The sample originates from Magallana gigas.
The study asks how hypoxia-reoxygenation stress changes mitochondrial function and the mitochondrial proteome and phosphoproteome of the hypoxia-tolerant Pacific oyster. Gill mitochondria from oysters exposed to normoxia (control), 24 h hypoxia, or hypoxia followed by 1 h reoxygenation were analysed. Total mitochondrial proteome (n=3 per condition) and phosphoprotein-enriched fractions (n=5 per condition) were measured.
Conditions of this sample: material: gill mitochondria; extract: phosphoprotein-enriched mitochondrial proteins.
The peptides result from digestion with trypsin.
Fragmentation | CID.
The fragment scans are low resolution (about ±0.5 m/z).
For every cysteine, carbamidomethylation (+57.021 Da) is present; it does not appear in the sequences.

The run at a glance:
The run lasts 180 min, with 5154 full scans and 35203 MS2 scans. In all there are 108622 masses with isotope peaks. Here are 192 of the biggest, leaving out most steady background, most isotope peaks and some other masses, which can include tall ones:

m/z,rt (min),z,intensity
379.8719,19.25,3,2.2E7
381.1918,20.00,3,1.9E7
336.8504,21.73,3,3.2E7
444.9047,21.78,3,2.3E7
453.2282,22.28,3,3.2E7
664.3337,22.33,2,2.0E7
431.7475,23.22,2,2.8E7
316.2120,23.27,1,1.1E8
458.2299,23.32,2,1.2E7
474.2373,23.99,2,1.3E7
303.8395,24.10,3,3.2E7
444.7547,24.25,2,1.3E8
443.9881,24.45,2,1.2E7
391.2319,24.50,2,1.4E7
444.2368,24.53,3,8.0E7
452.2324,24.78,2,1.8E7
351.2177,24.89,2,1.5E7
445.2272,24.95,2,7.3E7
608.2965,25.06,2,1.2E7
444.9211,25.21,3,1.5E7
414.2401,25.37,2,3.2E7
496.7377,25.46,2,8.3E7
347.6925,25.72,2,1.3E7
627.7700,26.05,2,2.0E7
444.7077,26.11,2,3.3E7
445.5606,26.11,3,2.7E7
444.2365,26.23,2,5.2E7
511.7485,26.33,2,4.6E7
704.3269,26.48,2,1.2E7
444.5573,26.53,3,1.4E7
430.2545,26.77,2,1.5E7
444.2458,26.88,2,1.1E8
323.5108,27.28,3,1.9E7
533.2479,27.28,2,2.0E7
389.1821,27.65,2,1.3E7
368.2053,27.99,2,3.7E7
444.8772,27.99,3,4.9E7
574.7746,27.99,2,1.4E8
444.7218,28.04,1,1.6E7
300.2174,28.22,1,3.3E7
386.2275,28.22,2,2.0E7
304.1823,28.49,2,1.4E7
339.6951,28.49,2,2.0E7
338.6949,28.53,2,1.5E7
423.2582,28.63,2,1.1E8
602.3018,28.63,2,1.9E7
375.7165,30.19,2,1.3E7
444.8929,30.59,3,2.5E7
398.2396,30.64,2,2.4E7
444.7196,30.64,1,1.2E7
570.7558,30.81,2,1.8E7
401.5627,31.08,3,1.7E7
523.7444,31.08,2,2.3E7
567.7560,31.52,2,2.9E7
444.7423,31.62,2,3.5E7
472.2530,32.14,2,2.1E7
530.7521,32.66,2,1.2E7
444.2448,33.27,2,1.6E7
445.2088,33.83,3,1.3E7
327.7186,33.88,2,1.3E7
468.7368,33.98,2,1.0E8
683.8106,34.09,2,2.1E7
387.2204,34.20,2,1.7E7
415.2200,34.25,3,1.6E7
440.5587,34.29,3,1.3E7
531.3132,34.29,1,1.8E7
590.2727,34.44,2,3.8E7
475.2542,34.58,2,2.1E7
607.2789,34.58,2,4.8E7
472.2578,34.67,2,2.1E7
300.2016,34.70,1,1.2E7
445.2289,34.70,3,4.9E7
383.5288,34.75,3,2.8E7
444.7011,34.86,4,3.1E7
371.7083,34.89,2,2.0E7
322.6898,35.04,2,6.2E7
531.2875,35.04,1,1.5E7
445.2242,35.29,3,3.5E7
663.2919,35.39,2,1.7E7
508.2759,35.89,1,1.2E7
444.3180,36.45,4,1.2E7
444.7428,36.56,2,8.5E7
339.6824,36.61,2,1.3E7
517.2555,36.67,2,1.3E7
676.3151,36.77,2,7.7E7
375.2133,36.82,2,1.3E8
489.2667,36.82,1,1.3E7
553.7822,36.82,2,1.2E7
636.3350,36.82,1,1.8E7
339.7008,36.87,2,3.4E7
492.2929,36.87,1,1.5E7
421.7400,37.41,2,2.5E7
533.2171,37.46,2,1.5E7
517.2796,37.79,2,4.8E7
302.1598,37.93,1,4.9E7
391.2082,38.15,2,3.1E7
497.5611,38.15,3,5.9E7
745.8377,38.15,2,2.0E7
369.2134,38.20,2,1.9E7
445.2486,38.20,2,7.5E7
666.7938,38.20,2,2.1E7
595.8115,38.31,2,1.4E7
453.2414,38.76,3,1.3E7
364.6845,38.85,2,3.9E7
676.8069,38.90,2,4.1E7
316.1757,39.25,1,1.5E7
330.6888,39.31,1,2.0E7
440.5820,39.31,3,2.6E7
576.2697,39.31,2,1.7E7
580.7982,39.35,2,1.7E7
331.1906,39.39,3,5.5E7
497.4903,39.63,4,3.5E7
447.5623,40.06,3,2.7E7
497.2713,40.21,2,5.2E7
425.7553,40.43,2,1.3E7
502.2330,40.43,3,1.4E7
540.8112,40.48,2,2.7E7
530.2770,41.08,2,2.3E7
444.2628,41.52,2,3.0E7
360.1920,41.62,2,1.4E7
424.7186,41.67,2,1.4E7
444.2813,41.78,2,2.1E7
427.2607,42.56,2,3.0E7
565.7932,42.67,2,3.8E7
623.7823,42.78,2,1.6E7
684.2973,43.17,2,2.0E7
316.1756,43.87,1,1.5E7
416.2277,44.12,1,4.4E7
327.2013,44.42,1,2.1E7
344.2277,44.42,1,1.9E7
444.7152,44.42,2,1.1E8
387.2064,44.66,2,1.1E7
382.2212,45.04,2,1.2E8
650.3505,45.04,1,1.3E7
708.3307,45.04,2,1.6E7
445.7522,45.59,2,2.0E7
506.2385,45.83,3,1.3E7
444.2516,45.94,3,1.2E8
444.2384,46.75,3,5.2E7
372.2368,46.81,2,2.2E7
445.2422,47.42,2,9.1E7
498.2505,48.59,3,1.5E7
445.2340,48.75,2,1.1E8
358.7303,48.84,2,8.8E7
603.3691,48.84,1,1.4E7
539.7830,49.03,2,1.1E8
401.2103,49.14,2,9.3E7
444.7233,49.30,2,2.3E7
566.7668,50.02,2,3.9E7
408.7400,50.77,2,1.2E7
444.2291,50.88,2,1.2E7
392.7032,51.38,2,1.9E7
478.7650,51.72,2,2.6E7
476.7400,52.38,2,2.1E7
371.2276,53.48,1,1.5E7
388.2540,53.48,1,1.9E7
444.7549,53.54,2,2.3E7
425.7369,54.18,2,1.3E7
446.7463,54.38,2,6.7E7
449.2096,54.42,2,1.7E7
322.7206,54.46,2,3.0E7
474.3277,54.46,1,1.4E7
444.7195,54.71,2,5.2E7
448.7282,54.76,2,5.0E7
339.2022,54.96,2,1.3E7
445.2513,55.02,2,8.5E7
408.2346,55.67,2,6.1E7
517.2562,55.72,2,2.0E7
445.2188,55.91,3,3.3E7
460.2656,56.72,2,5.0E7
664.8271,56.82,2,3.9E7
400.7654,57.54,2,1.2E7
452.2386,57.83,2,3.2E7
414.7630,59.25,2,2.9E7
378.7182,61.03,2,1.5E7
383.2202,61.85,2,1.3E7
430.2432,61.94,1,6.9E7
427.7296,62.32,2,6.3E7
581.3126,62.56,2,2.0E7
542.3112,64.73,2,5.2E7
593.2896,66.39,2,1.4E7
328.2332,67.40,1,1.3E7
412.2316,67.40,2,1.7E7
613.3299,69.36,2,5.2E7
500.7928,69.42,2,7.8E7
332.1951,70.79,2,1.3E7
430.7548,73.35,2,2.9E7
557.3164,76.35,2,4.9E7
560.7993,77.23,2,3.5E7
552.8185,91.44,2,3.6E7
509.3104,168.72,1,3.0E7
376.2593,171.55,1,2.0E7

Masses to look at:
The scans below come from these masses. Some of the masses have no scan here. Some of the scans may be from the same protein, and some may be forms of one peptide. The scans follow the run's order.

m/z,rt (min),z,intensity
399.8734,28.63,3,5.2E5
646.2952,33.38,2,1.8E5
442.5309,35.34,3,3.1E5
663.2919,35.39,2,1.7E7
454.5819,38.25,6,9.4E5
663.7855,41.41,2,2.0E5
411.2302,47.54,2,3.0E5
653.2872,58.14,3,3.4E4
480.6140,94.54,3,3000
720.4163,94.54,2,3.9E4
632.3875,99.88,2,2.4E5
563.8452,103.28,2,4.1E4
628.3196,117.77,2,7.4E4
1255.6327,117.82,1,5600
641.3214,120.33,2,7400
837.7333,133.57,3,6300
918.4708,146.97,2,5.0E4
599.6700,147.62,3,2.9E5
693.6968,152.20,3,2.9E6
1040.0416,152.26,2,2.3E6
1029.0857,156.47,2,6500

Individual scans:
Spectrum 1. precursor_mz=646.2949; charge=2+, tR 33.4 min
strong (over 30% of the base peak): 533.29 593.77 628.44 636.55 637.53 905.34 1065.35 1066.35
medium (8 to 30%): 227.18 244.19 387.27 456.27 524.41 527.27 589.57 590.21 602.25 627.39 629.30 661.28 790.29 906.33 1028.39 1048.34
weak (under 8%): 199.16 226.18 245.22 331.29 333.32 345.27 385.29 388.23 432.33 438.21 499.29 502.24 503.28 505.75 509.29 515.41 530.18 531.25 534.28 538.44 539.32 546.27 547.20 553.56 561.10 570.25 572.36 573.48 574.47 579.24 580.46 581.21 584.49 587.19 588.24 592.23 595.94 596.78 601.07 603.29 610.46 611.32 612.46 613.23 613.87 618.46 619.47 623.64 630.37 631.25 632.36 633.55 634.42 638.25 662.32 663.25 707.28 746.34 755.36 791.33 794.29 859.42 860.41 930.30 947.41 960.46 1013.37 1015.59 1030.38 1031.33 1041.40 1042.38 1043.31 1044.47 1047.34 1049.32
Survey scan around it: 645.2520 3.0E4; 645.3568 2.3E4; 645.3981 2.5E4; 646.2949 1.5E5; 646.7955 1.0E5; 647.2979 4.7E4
Putative IDs:
- ILCDEDNSTPK - 0.99
From: IPT/TIG domain-containing protein (A0A8W8LRI4, Magallana gigas)
Interpreted peaks:
a2	199.16
b2	227.18
y2	244.19
y3	345.27
b3	387.27
b3 isotope	388.23
y4	432.33
b4	502.24
y9-H2O++	524.41
y9++	533.29
y5	546.27
y5 isotope	547.20
y10++	589.57
b5-H2O	613.23
b5	631.25
precursor-H2O++	637.53
y6	661.28
y6 isotope	662.32
b6	746.34
y7	790.29
y7 isotope	791.33
y8	905.34
y8 isotope	906.33
b8-NH3	930.30
b8	947.41
b9-H2O	1030.38
b9-NH3	1031.33
y9-H2O	1047.34
b9	1048.34
b9 isotope	1049.32
y9	1065.35
y9 isotope	1066.35

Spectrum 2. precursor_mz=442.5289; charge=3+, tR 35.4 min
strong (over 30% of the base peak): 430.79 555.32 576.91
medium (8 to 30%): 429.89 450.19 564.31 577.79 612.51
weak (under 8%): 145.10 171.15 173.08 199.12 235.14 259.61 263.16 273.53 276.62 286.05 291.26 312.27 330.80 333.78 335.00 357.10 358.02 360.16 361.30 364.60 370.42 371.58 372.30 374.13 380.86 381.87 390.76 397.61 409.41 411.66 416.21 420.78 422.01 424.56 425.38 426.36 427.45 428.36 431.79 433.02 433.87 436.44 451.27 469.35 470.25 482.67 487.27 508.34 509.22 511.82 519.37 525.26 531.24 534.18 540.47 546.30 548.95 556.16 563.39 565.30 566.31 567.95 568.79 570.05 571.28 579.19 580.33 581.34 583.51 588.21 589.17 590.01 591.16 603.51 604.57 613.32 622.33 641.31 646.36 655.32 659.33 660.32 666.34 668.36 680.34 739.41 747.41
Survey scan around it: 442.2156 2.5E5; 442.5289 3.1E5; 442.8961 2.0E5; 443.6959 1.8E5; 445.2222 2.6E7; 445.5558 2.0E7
Putative IDs:
- VVSPYNSEDCR - 0.99
From: Pyruvate dehydrogenase E1 component subunit beta (A0A8W8LUK7, Magallana gigas)
Interpreted peaks:
a2	171.15
b2	199.12
y5++	333.78
b7++	374.13
y6++	390.76
b8-H2O++	429.89
y3	450.19
y3 isotope	451.27
b5	546.30
y9-H2O++	555.32
y9++	564.31
y4	579.19
y4 isotope	580.33
b6	660.32
y5	666.34

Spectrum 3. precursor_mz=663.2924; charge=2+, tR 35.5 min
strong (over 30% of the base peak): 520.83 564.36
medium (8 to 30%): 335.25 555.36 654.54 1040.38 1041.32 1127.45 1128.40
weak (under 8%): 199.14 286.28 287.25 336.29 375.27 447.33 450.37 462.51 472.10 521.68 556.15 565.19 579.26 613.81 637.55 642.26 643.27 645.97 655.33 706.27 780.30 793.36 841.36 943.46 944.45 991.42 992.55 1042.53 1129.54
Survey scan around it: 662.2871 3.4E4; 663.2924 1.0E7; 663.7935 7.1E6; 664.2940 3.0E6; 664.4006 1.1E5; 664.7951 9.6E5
Same neutral mass as scan 2, in a different charge state and at about the same time. Shared peaks include scan 2's b2, y4 and y9++.
Putative IDs:
- VVSPYNSEDCR - 0.99
From: Pyruvate dehydrogenase E1 component subunit beta (A0A8W8LUK7, Magallana gigas)
Interpreted peaks:
b2	199.14
b3	286.28
y2	335.25
y8++	520.83
y9-H2O++	555.36
y9++	564.36
y4	579.26
y10++	613.81
b6-NH3	643.27
precursor-H2O++	654.54
y6	780.30
b9	991.42
b9 isotope	992.55
y8	1040.38
y8 isotope	1041.32
y9	1127.45
y9 isotope	1128.40

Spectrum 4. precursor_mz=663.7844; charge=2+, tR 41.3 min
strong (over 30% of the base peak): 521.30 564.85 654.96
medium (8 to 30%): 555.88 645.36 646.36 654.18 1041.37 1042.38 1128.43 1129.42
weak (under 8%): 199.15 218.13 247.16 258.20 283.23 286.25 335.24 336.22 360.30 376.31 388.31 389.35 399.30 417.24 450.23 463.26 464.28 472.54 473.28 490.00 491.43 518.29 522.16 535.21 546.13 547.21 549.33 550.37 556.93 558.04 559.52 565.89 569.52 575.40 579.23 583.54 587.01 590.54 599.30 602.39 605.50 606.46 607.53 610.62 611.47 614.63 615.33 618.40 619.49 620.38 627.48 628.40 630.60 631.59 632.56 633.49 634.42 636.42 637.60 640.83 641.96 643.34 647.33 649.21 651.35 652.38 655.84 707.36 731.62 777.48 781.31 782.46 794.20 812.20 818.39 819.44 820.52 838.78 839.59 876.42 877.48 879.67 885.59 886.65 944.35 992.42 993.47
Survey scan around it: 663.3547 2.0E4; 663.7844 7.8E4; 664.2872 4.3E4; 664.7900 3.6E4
Against scan 3, the neutral mass is about 0.98 Da heavier. The peaks in common include that scan's b2, b3, y2, y8++ and y9++.
Putative IDs:
- VVSPYN(deam)SEDCR - 0.95
From: Pyruvate dehydrogenase E1 component subunit beta (A0A8W8LUK7, Magallana gigas)
Interpreted peaks:
b2	199.15
b3	286.25
y2	335.24
y8++	521.30
y9-H2O++	555.88
y9++	564.85
precursor-H2O++	654.96
y6	781.31
y6 isotope	782.46
b9	992.42
b9 isotope	993.47
y8	1041.37
y8 isotope	1042.38
y9	1128.43
y9 isotope	1129.42

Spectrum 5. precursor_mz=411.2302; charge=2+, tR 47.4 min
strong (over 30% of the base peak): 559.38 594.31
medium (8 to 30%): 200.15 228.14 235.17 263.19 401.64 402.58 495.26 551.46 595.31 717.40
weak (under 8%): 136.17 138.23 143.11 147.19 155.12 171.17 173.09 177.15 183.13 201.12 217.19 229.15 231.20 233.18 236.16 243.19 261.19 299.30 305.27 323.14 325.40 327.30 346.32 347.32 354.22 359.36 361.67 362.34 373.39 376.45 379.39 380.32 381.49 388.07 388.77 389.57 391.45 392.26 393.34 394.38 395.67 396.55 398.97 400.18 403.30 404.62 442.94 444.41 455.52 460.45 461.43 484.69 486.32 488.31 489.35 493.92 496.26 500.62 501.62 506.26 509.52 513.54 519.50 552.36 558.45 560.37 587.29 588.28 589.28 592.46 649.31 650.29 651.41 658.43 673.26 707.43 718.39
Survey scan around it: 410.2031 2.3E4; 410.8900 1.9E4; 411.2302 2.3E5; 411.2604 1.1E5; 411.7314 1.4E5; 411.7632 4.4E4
Putative IDs:
- NLVNSFK - 0.35
From: HABP4_PAI-RBP1 domain-containing protein (CGI_10028871, K1RAY9, Magallana gigas), if the peptide is right
Interpreted peaks:
a2	200.15
b2	228.14
b3	327.30
y6++	354.22
precursor-H2O++	402.58
y4	495.26
y4 isotope	496.26
y5	594.31
y5 isotope	595.31

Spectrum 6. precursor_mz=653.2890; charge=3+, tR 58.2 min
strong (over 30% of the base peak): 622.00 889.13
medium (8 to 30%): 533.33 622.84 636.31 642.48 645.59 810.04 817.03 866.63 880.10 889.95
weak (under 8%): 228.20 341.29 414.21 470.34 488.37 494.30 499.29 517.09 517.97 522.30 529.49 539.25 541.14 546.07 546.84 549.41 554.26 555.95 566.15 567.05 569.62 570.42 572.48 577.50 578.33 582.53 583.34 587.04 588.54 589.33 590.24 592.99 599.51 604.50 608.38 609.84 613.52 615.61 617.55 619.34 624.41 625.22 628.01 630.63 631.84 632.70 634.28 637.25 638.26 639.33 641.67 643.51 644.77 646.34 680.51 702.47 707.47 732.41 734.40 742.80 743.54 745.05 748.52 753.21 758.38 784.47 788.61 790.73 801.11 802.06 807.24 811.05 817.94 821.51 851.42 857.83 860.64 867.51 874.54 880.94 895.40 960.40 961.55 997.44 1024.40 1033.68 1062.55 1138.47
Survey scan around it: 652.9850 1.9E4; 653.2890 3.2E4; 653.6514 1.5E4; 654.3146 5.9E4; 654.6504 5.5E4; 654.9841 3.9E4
Putative IDs: no peptide assigned

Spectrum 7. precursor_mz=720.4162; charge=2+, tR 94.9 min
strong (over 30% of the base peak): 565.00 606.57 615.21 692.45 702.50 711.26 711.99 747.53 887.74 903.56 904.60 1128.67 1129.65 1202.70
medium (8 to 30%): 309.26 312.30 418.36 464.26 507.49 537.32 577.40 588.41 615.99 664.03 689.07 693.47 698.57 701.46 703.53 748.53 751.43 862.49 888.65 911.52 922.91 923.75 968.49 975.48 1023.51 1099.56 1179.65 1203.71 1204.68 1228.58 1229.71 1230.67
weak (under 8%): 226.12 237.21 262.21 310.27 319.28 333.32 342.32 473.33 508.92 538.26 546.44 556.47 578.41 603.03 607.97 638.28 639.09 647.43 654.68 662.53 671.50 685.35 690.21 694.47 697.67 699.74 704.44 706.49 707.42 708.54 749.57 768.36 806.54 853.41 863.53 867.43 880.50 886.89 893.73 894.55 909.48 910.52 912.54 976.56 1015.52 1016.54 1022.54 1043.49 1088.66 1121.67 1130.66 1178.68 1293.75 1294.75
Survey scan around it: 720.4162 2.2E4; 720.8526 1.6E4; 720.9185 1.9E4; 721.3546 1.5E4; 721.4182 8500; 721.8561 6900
Putative IDs:
- HVNLLDPNLIYK with an M+1 precursor - 0.90
From: NAD(+) kinase (CGI_10011101, K1QXJ1, Magallana gigas)
Interpreted peaks:
b2	237.21
y2	310.27
b3-H2O	333.32
b4	464.26
b5	577.40
b5 isotope	578.41
b6	692.45
b6 isotope	693.47
precursor-H2O++	711.26
y6	747.53
y6 isotope	748.53
y7	862.49
y7 isotope	863.53
b8	903.56
b8 isotope	904.60
y8	975.48
y8 isotope	976.56
b9	1016.54
y9	1088.66
y10	1202.70
y10 isotope	1203.71

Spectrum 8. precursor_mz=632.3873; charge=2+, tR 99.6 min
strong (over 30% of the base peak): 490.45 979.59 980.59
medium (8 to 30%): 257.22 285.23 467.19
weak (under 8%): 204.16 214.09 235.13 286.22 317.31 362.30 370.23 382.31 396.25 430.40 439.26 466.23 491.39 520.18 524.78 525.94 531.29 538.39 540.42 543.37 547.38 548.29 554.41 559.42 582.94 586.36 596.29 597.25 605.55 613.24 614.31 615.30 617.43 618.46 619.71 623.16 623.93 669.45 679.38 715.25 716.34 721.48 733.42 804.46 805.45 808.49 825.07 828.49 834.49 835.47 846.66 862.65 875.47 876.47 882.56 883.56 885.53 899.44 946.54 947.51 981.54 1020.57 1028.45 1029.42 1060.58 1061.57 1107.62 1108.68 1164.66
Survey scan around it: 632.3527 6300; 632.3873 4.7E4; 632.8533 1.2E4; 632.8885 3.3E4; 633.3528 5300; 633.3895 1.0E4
Putative IDs:
- VGGAPPELILIGK - 0.99
From: Selenoprotein F/M domain-containing protein (A0A8W8JX33, Magallana gigas)
Interpreted peaks:
b3	214.09
a4	257.22
b4	285.23
y4	430.40
y9++	490.45
y11++	554.41
y12++	582.94
b9	834.49
b9 isotope	835.47
y8	882.56
y8 isotope	883.56
b10	947.51
y9	979.59
y9 isotope	980.59
b11	1060.58
b11 isotope	1061.57
y11	1107.62
y11 isotope	1108.68
y12	1164.66

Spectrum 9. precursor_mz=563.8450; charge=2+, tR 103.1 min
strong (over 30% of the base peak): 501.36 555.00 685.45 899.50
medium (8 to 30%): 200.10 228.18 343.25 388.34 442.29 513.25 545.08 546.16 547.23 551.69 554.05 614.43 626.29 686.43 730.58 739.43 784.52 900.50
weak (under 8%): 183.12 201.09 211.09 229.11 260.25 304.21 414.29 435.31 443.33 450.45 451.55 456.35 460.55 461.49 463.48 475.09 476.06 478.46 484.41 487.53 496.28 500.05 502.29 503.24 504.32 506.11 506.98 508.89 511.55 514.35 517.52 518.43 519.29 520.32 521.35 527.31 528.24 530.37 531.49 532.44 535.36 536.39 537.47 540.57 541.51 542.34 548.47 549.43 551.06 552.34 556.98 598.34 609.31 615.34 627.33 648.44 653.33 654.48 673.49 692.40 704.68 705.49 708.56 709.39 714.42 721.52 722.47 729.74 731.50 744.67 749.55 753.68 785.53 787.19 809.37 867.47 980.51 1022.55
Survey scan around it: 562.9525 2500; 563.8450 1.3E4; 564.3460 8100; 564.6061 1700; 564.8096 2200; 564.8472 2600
Putative IDs:
- NLDVAIIQLK - 0.99
From: Uncharacterized protein (A0A8W8IL47, Magallana gigas)
Interpreted peaks:
a2	200.10
b2-NH3	211.09
b2	228.18
y2	260.25
b3 or y6++	343.25
y3	388.34
a4	414.29
b4	442.29
b4 isotope	443.33
b5-NH3	496.28
y4	501.36
y4 isotope	502.29
b5	513.25
b5 isotope	514.35
precursor-H2O++	555.00
b6-NH3	609.31
y5	614.43
y5 isotope	615.34
b6	626.29
b6 isotope	627.33
y6	685.45
y6 isotope	686.43
b7-H2O	721.52
b7-NH3	722.47
b7	739.43
y7	784.52
y7 isotope	785.53
b8	867.47
y8	899.50
y8 isotope	900.50
b9	980.51

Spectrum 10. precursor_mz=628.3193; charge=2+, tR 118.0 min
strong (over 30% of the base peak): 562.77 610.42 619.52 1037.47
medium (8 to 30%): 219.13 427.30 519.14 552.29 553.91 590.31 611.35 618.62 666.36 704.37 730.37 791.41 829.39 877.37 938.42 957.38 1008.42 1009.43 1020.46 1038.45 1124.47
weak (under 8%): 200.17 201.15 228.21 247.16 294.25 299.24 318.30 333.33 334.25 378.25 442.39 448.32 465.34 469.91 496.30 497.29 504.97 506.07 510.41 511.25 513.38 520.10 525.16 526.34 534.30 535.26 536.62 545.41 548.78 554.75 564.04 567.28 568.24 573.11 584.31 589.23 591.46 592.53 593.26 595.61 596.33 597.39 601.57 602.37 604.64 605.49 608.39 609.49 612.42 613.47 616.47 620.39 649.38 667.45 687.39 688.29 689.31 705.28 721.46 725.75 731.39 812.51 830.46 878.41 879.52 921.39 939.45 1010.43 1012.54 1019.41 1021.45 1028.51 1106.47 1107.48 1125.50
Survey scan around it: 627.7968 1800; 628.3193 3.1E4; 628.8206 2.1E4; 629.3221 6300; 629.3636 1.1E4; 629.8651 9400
Putative IDs:
- NIAQYNSFVSL - 0.99
From: Cyclic nucleotide-binding domain-containing protein (A0A8W8MDX4, Magallana gigas)
Interpreted peaks:
a2	200.17
y2	219.13
b2	228.21
b3	299.24
y3	318.30
b4	427.30
y4	465.34
y5	552.29
b5	590.31
b5 isotope	591.46
precursor-H2O++	619.52
y6-NH3	649.38
y6	666.36
y6 isotope	667.45
b6	704.37
b6 isotope	705.28
b7	791.41
y7	829.39
y7 isotope	830.46
b8-NH3	921.39
b8	938.42
y8	957.38
b9-H2O	1019.41
b9-NH3	1020.46
b9-NH3 isotope	1021.45
y9	1028.51
b9	1037.47
b9 isotope	1038.45
b10-H2O	1106.47
b10	1124.47
b10 isotope	1125.50

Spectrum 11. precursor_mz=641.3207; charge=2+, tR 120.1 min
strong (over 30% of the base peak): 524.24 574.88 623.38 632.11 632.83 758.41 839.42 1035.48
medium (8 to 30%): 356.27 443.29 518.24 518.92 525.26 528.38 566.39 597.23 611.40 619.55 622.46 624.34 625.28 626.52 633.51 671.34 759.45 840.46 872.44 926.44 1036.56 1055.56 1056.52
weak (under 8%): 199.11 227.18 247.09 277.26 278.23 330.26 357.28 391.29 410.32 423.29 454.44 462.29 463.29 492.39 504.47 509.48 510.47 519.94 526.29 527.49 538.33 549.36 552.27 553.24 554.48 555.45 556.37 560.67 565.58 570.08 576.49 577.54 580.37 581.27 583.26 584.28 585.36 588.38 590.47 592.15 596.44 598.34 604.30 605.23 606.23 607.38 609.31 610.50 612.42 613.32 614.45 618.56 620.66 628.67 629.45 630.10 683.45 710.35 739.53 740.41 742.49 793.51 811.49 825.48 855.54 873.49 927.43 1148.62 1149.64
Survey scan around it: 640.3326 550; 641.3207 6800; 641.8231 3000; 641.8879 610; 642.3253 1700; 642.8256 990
Putative IDs:
- IIESPAFNYLD - 0.99
From: Pyruvate dehydrogenase E1 component subunit beta (A0A8W8LUK7, Magallana gigas)
Interpreted peaks:
a2	199.11
b2	227.18
y2	247.09
b3	356.27
y3	410.32
b4	443.29
y4	524.24
y4 isotope	525.26
b6	611.40
b6 isotope	612.42
precursor-H2O++	632.11
y5	671.34
b7-H2O	740.41
b7	758.41
b7 isotope	759.45
y7	839.42
y7 isotope	840.46
b8-NH3	855.54
b8	872.44
b8 isotope	873.49
y8	926.44
y8 isotope	927.43
b9	1035.48
b9 isotope	1036.56
y9	1055.56
y9 isotope	1056.52
b10	1148.62
b10 isotope	1149.64

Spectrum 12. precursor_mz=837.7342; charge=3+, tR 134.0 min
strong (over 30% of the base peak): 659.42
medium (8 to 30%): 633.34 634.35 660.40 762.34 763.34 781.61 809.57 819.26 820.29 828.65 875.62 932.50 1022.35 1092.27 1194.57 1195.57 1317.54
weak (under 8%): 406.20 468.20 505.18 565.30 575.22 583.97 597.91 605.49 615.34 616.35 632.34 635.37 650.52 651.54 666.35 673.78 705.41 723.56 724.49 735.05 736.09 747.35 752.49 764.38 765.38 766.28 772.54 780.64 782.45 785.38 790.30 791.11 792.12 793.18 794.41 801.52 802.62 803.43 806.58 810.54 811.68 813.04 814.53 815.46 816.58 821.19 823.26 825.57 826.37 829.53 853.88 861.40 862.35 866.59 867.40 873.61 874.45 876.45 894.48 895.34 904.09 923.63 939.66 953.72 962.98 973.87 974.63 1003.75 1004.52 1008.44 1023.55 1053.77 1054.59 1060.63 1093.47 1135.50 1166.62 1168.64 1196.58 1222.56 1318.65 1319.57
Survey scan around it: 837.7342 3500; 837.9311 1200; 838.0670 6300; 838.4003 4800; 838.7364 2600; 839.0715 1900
Putative IDs:
- TNHLVTVEGGWPQCGIGAEVCAR - 0.99
From: Pyruvate dehydrogenase E1 component subunit beta (A0A8W8LUK7, Magallana gigas)
Interpreted peaks:
y3	406.20
b5	565.30
y12++	659.42
b6	666.35
y6	705.41
y7	762.34
y7 isotope	763.34
y15++	809.57
b15++	819.26
b16++ or y8	875.62
b8	894.48
y9	932.50
b10	1008.44
y10	1092.27
b11	1194.57
b11 isotope	1195.57
y12	1317.54
y12 isotope	1318.65

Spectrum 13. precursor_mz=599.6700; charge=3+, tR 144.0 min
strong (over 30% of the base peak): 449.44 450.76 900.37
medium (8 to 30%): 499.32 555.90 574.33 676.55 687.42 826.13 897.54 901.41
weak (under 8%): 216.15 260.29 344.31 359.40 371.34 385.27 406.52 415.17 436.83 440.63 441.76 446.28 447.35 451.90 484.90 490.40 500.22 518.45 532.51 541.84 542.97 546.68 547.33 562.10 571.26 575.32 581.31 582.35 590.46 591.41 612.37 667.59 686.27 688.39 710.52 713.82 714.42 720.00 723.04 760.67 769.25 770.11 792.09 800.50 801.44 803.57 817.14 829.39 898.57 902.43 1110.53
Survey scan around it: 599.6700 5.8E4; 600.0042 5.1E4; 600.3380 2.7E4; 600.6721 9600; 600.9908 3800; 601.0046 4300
Putative IDs:
- TLRPMDDAPIIQSVIK - 0.99
From: Pyruvate dehydrogenase E1 component subunit beta (A0A8W8LUK7, Magallana gigas)
Interpreted peaks:
b7++	415.17
b8-H2O++	441.76
y4	446.28
y4 isotope	447.35
y8++	449.44
b8++	450.76
y9++	484.90
b9-H2O++	490.40
b9++	499.32
b10++	555.90
y5	574.33
y5 isotope	575.32
b5-H2O	581.31
b11++	612.37
b12++	676.55
y6	687.42
y6 isotope	688.39
b14++	769.25
y14++	792.09
y7	800.50
y7 isotope	801.44
b15++	826.13
b7	829.39
y8	897.54
y8 isotope	898.57
b8	900.37
b8 isotope	901.41
b10	1110.53

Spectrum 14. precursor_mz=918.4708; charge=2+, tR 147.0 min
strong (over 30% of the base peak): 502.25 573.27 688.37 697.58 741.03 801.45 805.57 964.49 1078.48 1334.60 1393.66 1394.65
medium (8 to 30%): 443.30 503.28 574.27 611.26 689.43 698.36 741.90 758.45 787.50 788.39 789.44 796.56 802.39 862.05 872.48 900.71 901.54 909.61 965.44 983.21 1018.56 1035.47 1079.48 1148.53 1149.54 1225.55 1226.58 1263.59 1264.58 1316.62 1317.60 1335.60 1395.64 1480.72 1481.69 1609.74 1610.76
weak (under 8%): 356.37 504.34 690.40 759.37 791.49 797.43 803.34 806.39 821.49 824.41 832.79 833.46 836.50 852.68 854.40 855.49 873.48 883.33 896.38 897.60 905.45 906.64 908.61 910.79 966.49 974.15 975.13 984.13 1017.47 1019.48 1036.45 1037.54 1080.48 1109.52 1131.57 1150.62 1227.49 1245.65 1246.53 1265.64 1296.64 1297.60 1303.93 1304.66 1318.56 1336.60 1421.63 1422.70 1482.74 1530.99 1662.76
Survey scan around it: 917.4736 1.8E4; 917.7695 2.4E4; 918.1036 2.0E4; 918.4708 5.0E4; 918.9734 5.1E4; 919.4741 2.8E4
Against scan 11, this peptide measures about 554.30 Da heavier. Recurring here: scan 11's b4, b6, b7, b8, b9 and b10. Moved by the same mass: that scan's y2 to 801.45 (y7 here), y3 to 964.49 (y8 here), y4 to 1078.48 (y9 here), y5 to 1225.55 (y10 here), y7 to 1393.66 (y12 here).
Putative IDs:
- IIESPAFNYLDAPVMR - 0.99
From: Pyruvate dehydrogenase E1 component subunit beta (A0A8W8LUK7, Magallana gigas)
Interpreted peaks:
b4	443.30
y4	502.25
y4 isotope	503.28
y5	573.27
y5 isotope	574.27
b6	611.26
y6	688.37
y6 isotope	689.43
y12++	697.58
y13++	741.03
b7	758.45
b7 isotope	759.37
y14-H2O++	796.56
y7	801.45
y7 isotope	802.39
y14++	805.57
b8-H2O	854.40
b8-NH3	855.49
y15++	862.05
b8	872.48
b8 isotope	873.48
precursor-H2O++	909.61
y8	964.49
y8 isotope	965.44
b9-H2O	1017.47
b9	1035.47
b9 isotope	1036.45
y9	1078.48
y9 isotope	1079.48
b10-NH3	1131.57
b10	1148.53
b10 isotope	1149.54
y10	1225.55
y10 isotope	1226.58
b11-H2O	1245.65
b11	1263.59
b11 isotope	1264.58
y11	1296.64
y11 isotope	1297.60
b12-H2O	1316.62
b12-NH3	1317.60
b12-NH3 isotope	1318.56
b12	1334.60
b12 isotope	1335.60
y12	1393.66
y12 isotope	1394.65
y13	1480.72
y13 isotope	1481.69
y14	1609.74
y14 isotope	1610.76

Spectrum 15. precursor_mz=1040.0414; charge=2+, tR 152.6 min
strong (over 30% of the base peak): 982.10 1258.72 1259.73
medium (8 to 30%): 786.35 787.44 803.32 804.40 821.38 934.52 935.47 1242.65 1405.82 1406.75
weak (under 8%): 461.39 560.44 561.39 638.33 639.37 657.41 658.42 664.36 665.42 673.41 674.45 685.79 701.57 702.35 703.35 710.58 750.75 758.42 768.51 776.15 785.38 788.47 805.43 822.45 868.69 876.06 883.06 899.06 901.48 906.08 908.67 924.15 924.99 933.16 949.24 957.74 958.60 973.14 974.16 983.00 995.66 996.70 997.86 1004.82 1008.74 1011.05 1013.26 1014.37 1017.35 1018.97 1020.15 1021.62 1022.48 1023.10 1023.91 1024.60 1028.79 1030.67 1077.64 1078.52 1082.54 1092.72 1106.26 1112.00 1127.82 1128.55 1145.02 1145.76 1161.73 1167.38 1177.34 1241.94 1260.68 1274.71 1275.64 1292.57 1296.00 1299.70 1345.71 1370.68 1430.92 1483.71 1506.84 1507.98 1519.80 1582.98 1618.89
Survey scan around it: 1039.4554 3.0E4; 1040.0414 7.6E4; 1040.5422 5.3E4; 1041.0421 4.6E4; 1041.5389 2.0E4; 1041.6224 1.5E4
Putative IDs:
- TLEDNTFPQVFNIVNTVK - 0.99
From: Pyruvate dehydrogenase E1 component subunit beta (A0A8W8LUK7, Magallana gigas)
Interpreted peaks:
y4	461.39
y5	560.44
y6	673.41
y7	787.44
y7 isotope	788.47
b7-H2O	803.32
b7-NH3	804.40
b7-NH3 isotope	805.43
b7	821.38
b7 isotope	822.45
b8-NH3	901.48
y8	934.52
y8 isotope	935.47
b10-NH3	1128.55
y10	1161.73
y11	1258.72
y11 isotope	1259.73
b11-H2O	1274.71
b11-NH3	1275.64
b11	1292.57
y12	1405.82
b12	1406.75
y13	1506.84
y13 isotope	1507.98
b13	1519.80
b14	1618.89

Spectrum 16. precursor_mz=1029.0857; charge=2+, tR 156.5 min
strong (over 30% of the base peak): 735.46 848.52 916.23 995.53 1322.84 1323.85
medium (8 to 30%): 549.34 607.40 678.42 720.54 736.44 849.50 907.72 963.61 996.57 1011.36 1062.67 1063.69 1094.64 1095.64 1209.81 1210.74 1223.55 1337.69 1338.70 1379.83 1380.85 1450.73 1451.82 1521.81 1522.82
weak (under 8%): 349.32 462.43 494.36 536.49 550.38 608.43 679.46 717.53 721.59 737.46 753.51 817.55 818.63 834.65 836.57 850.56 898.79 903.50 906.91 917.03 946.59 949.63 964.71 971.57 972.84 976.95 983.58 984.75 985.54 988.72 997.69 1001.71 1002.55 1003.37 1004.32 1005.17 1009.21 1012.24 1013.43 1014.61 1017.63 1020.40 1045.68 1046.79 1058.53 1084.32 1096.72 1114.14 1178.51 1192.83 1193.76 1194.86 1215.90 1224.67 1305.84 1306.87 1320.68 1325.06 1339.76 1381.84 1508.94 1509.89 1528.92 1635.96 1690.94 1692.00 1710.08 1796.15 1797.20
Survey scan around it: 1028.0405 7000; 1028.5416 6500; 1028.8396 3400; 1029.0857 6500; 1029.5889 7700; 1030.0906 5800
Putative IDs:
- ILPVLALNEVFIGESLSSR - 0.99
From: NAD(+) kinase (CGI_10011101, K1QXJ1, Magallana gigas)
Interpreted peaks:
y3	349.32
y4	462.43
b5	536.49
y5	549.34
y5 isotope	550.38
b6	607.40
b6 isotope	608.43
y6	678.42
y6 isotope	679.46
b7	720.54
b7 isotope	721.59
y7	735.46
y7 isotope	736.44
b8-NH3	817.55
b8	834.65
y8	848.52
y8 isotope	849.50
y17++	916.23
b9-NH3	946.59
b9	963.61
b9 isotope	964.71
y9	995.53
y9 isotope	996.57
b10-NH3	1045.68
b10-NH3 isotope	1046.79
b10	1062.67
b10 isotope	1063.69
y10	1094.64
y10 isotope	1095.64
b11-NH3	1192.83
b11	1209.81
b11 isotope	1210.74
y11	1223.55
y11 isotope	1224.67
b12-NH3	1305.84
b12-NH3 isotope	1306.87
y12-NH3	1320.68
b12	1322.84
b12 isotope	1323.85
y12	1337.69
y12 isotope	1338.70
b13	1379.83
y13	1450.73
y13 isotope	1451.82
b14	1508.94
b14 isotope	1509.89
y14	1521.81
y14 isotope	1522.82
b16-H2O	1690.94
b16-NH3	1692.00
b17	1796.15
b17 isotope	1797.20

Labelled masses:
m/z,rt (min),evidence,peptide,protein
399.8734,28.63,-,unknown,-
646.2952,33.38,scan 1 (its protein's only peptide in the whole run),ILCDEDNSTPK,IPT/TIG domain-containing protein (A0A8W8LRI4) (rests on one peptide)
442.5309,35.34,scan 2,VVSPYNSEDCR,Pyruvate dehydrogenase E1 component subunit beta (A0A8W8LUK7)
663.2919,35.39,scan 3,VVSPYNSEDCR,Pyruvate dehydrogenase E1 component subunit beta (A0A8W8LUK7)
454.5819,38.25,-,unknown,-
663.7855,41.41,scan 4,VVSPYN(deam)SEDCR,Pyruvate dehydrogenase E1 component subunit beta (A0A8W8LUK7)
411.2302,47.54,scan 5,NLVNSFK (only a guess),"HABP4_PAI-RBP1 domain-containing protein (K1RAY9), if the peptide is right"
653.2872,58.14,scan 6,unknown,-
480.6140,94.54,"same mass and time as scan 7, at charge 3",HVNLLDPNLIYK with an M+1 precursor,NAD(+) kinase (K1QXJ1)
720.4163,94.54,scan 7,HVNLLDPNLIYK with an M+1 precursor,NAD(+) kinase (K1QXJ1)
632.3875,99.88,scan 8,VGGAPPELILIGK,Selenoprotein F/M domain-containing protein (A0A8W8JX33)
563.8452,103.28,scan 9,NLDVAIIQLK,Uncharacterized protein (A0A8W8IL47)
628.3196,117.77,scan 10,NIAQYNSFVSL,Cyclic nucleotide-binding domain-containing protein (A0A8W8MDX4)
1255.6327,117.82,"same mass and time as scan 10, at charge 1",NIAQYNSFVSL,Cyclic nucleotide-binding domain-containing protein (A0A8W8MDX4)
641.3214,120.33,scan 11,IIESPAFNYLD,Pyruvate dehydrogenase E1 component subunit beta (A0A8W8LUK7)
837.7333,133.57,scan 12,TNHLVTVEGGWPQCGIGAEVCAR,Pyruvate dehydrogenase E1 component subunit beta (A0A8W8LUK7)
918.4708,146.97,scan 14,IIESPAFNYLDAPVMR,Pyruvate dehydrogenase E1 component subunit beta (A0A8W8LUK7)
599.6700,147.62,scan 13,TLRPMDDAPIIQSVIK,Pyruvate dehydrogenase E1 component subunit beta (A0A8W8LUK7)
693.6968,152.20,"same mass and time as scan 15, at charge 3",TLEDNTFPQVFNIVNTVK,Pyruvate dehydrogenase E1 component subunit beta (A0A8W8LUK7)
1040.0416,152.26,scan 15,TLEDNTFPQVFNIVNTVK,Pyruvate dehydrogenase E1 component subunit beta (A0A8W8LUK7)
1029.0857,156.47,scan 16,ILPVLALNEVFIGESLSSR,NAD(+) kinase (K1QXJ1)

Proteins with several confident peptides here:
- Scans 2, 3, 4, 11, 12, 13, 14 and 15: 6 peptides of Pyruvate dehydrogenase E1 component subunit beta (A0A8W8LUK7, Magallana gigas). These scans cover residues 181-191, 277-331 and 344-361 of its 367 residues.
- Scans 7 and 16: 2 peptides of NAD(+) kinase (CGI_10011101, K1QXJ1, Magallana gigas). These scans cover residues 253-271 and 330-341 of its 427 residues.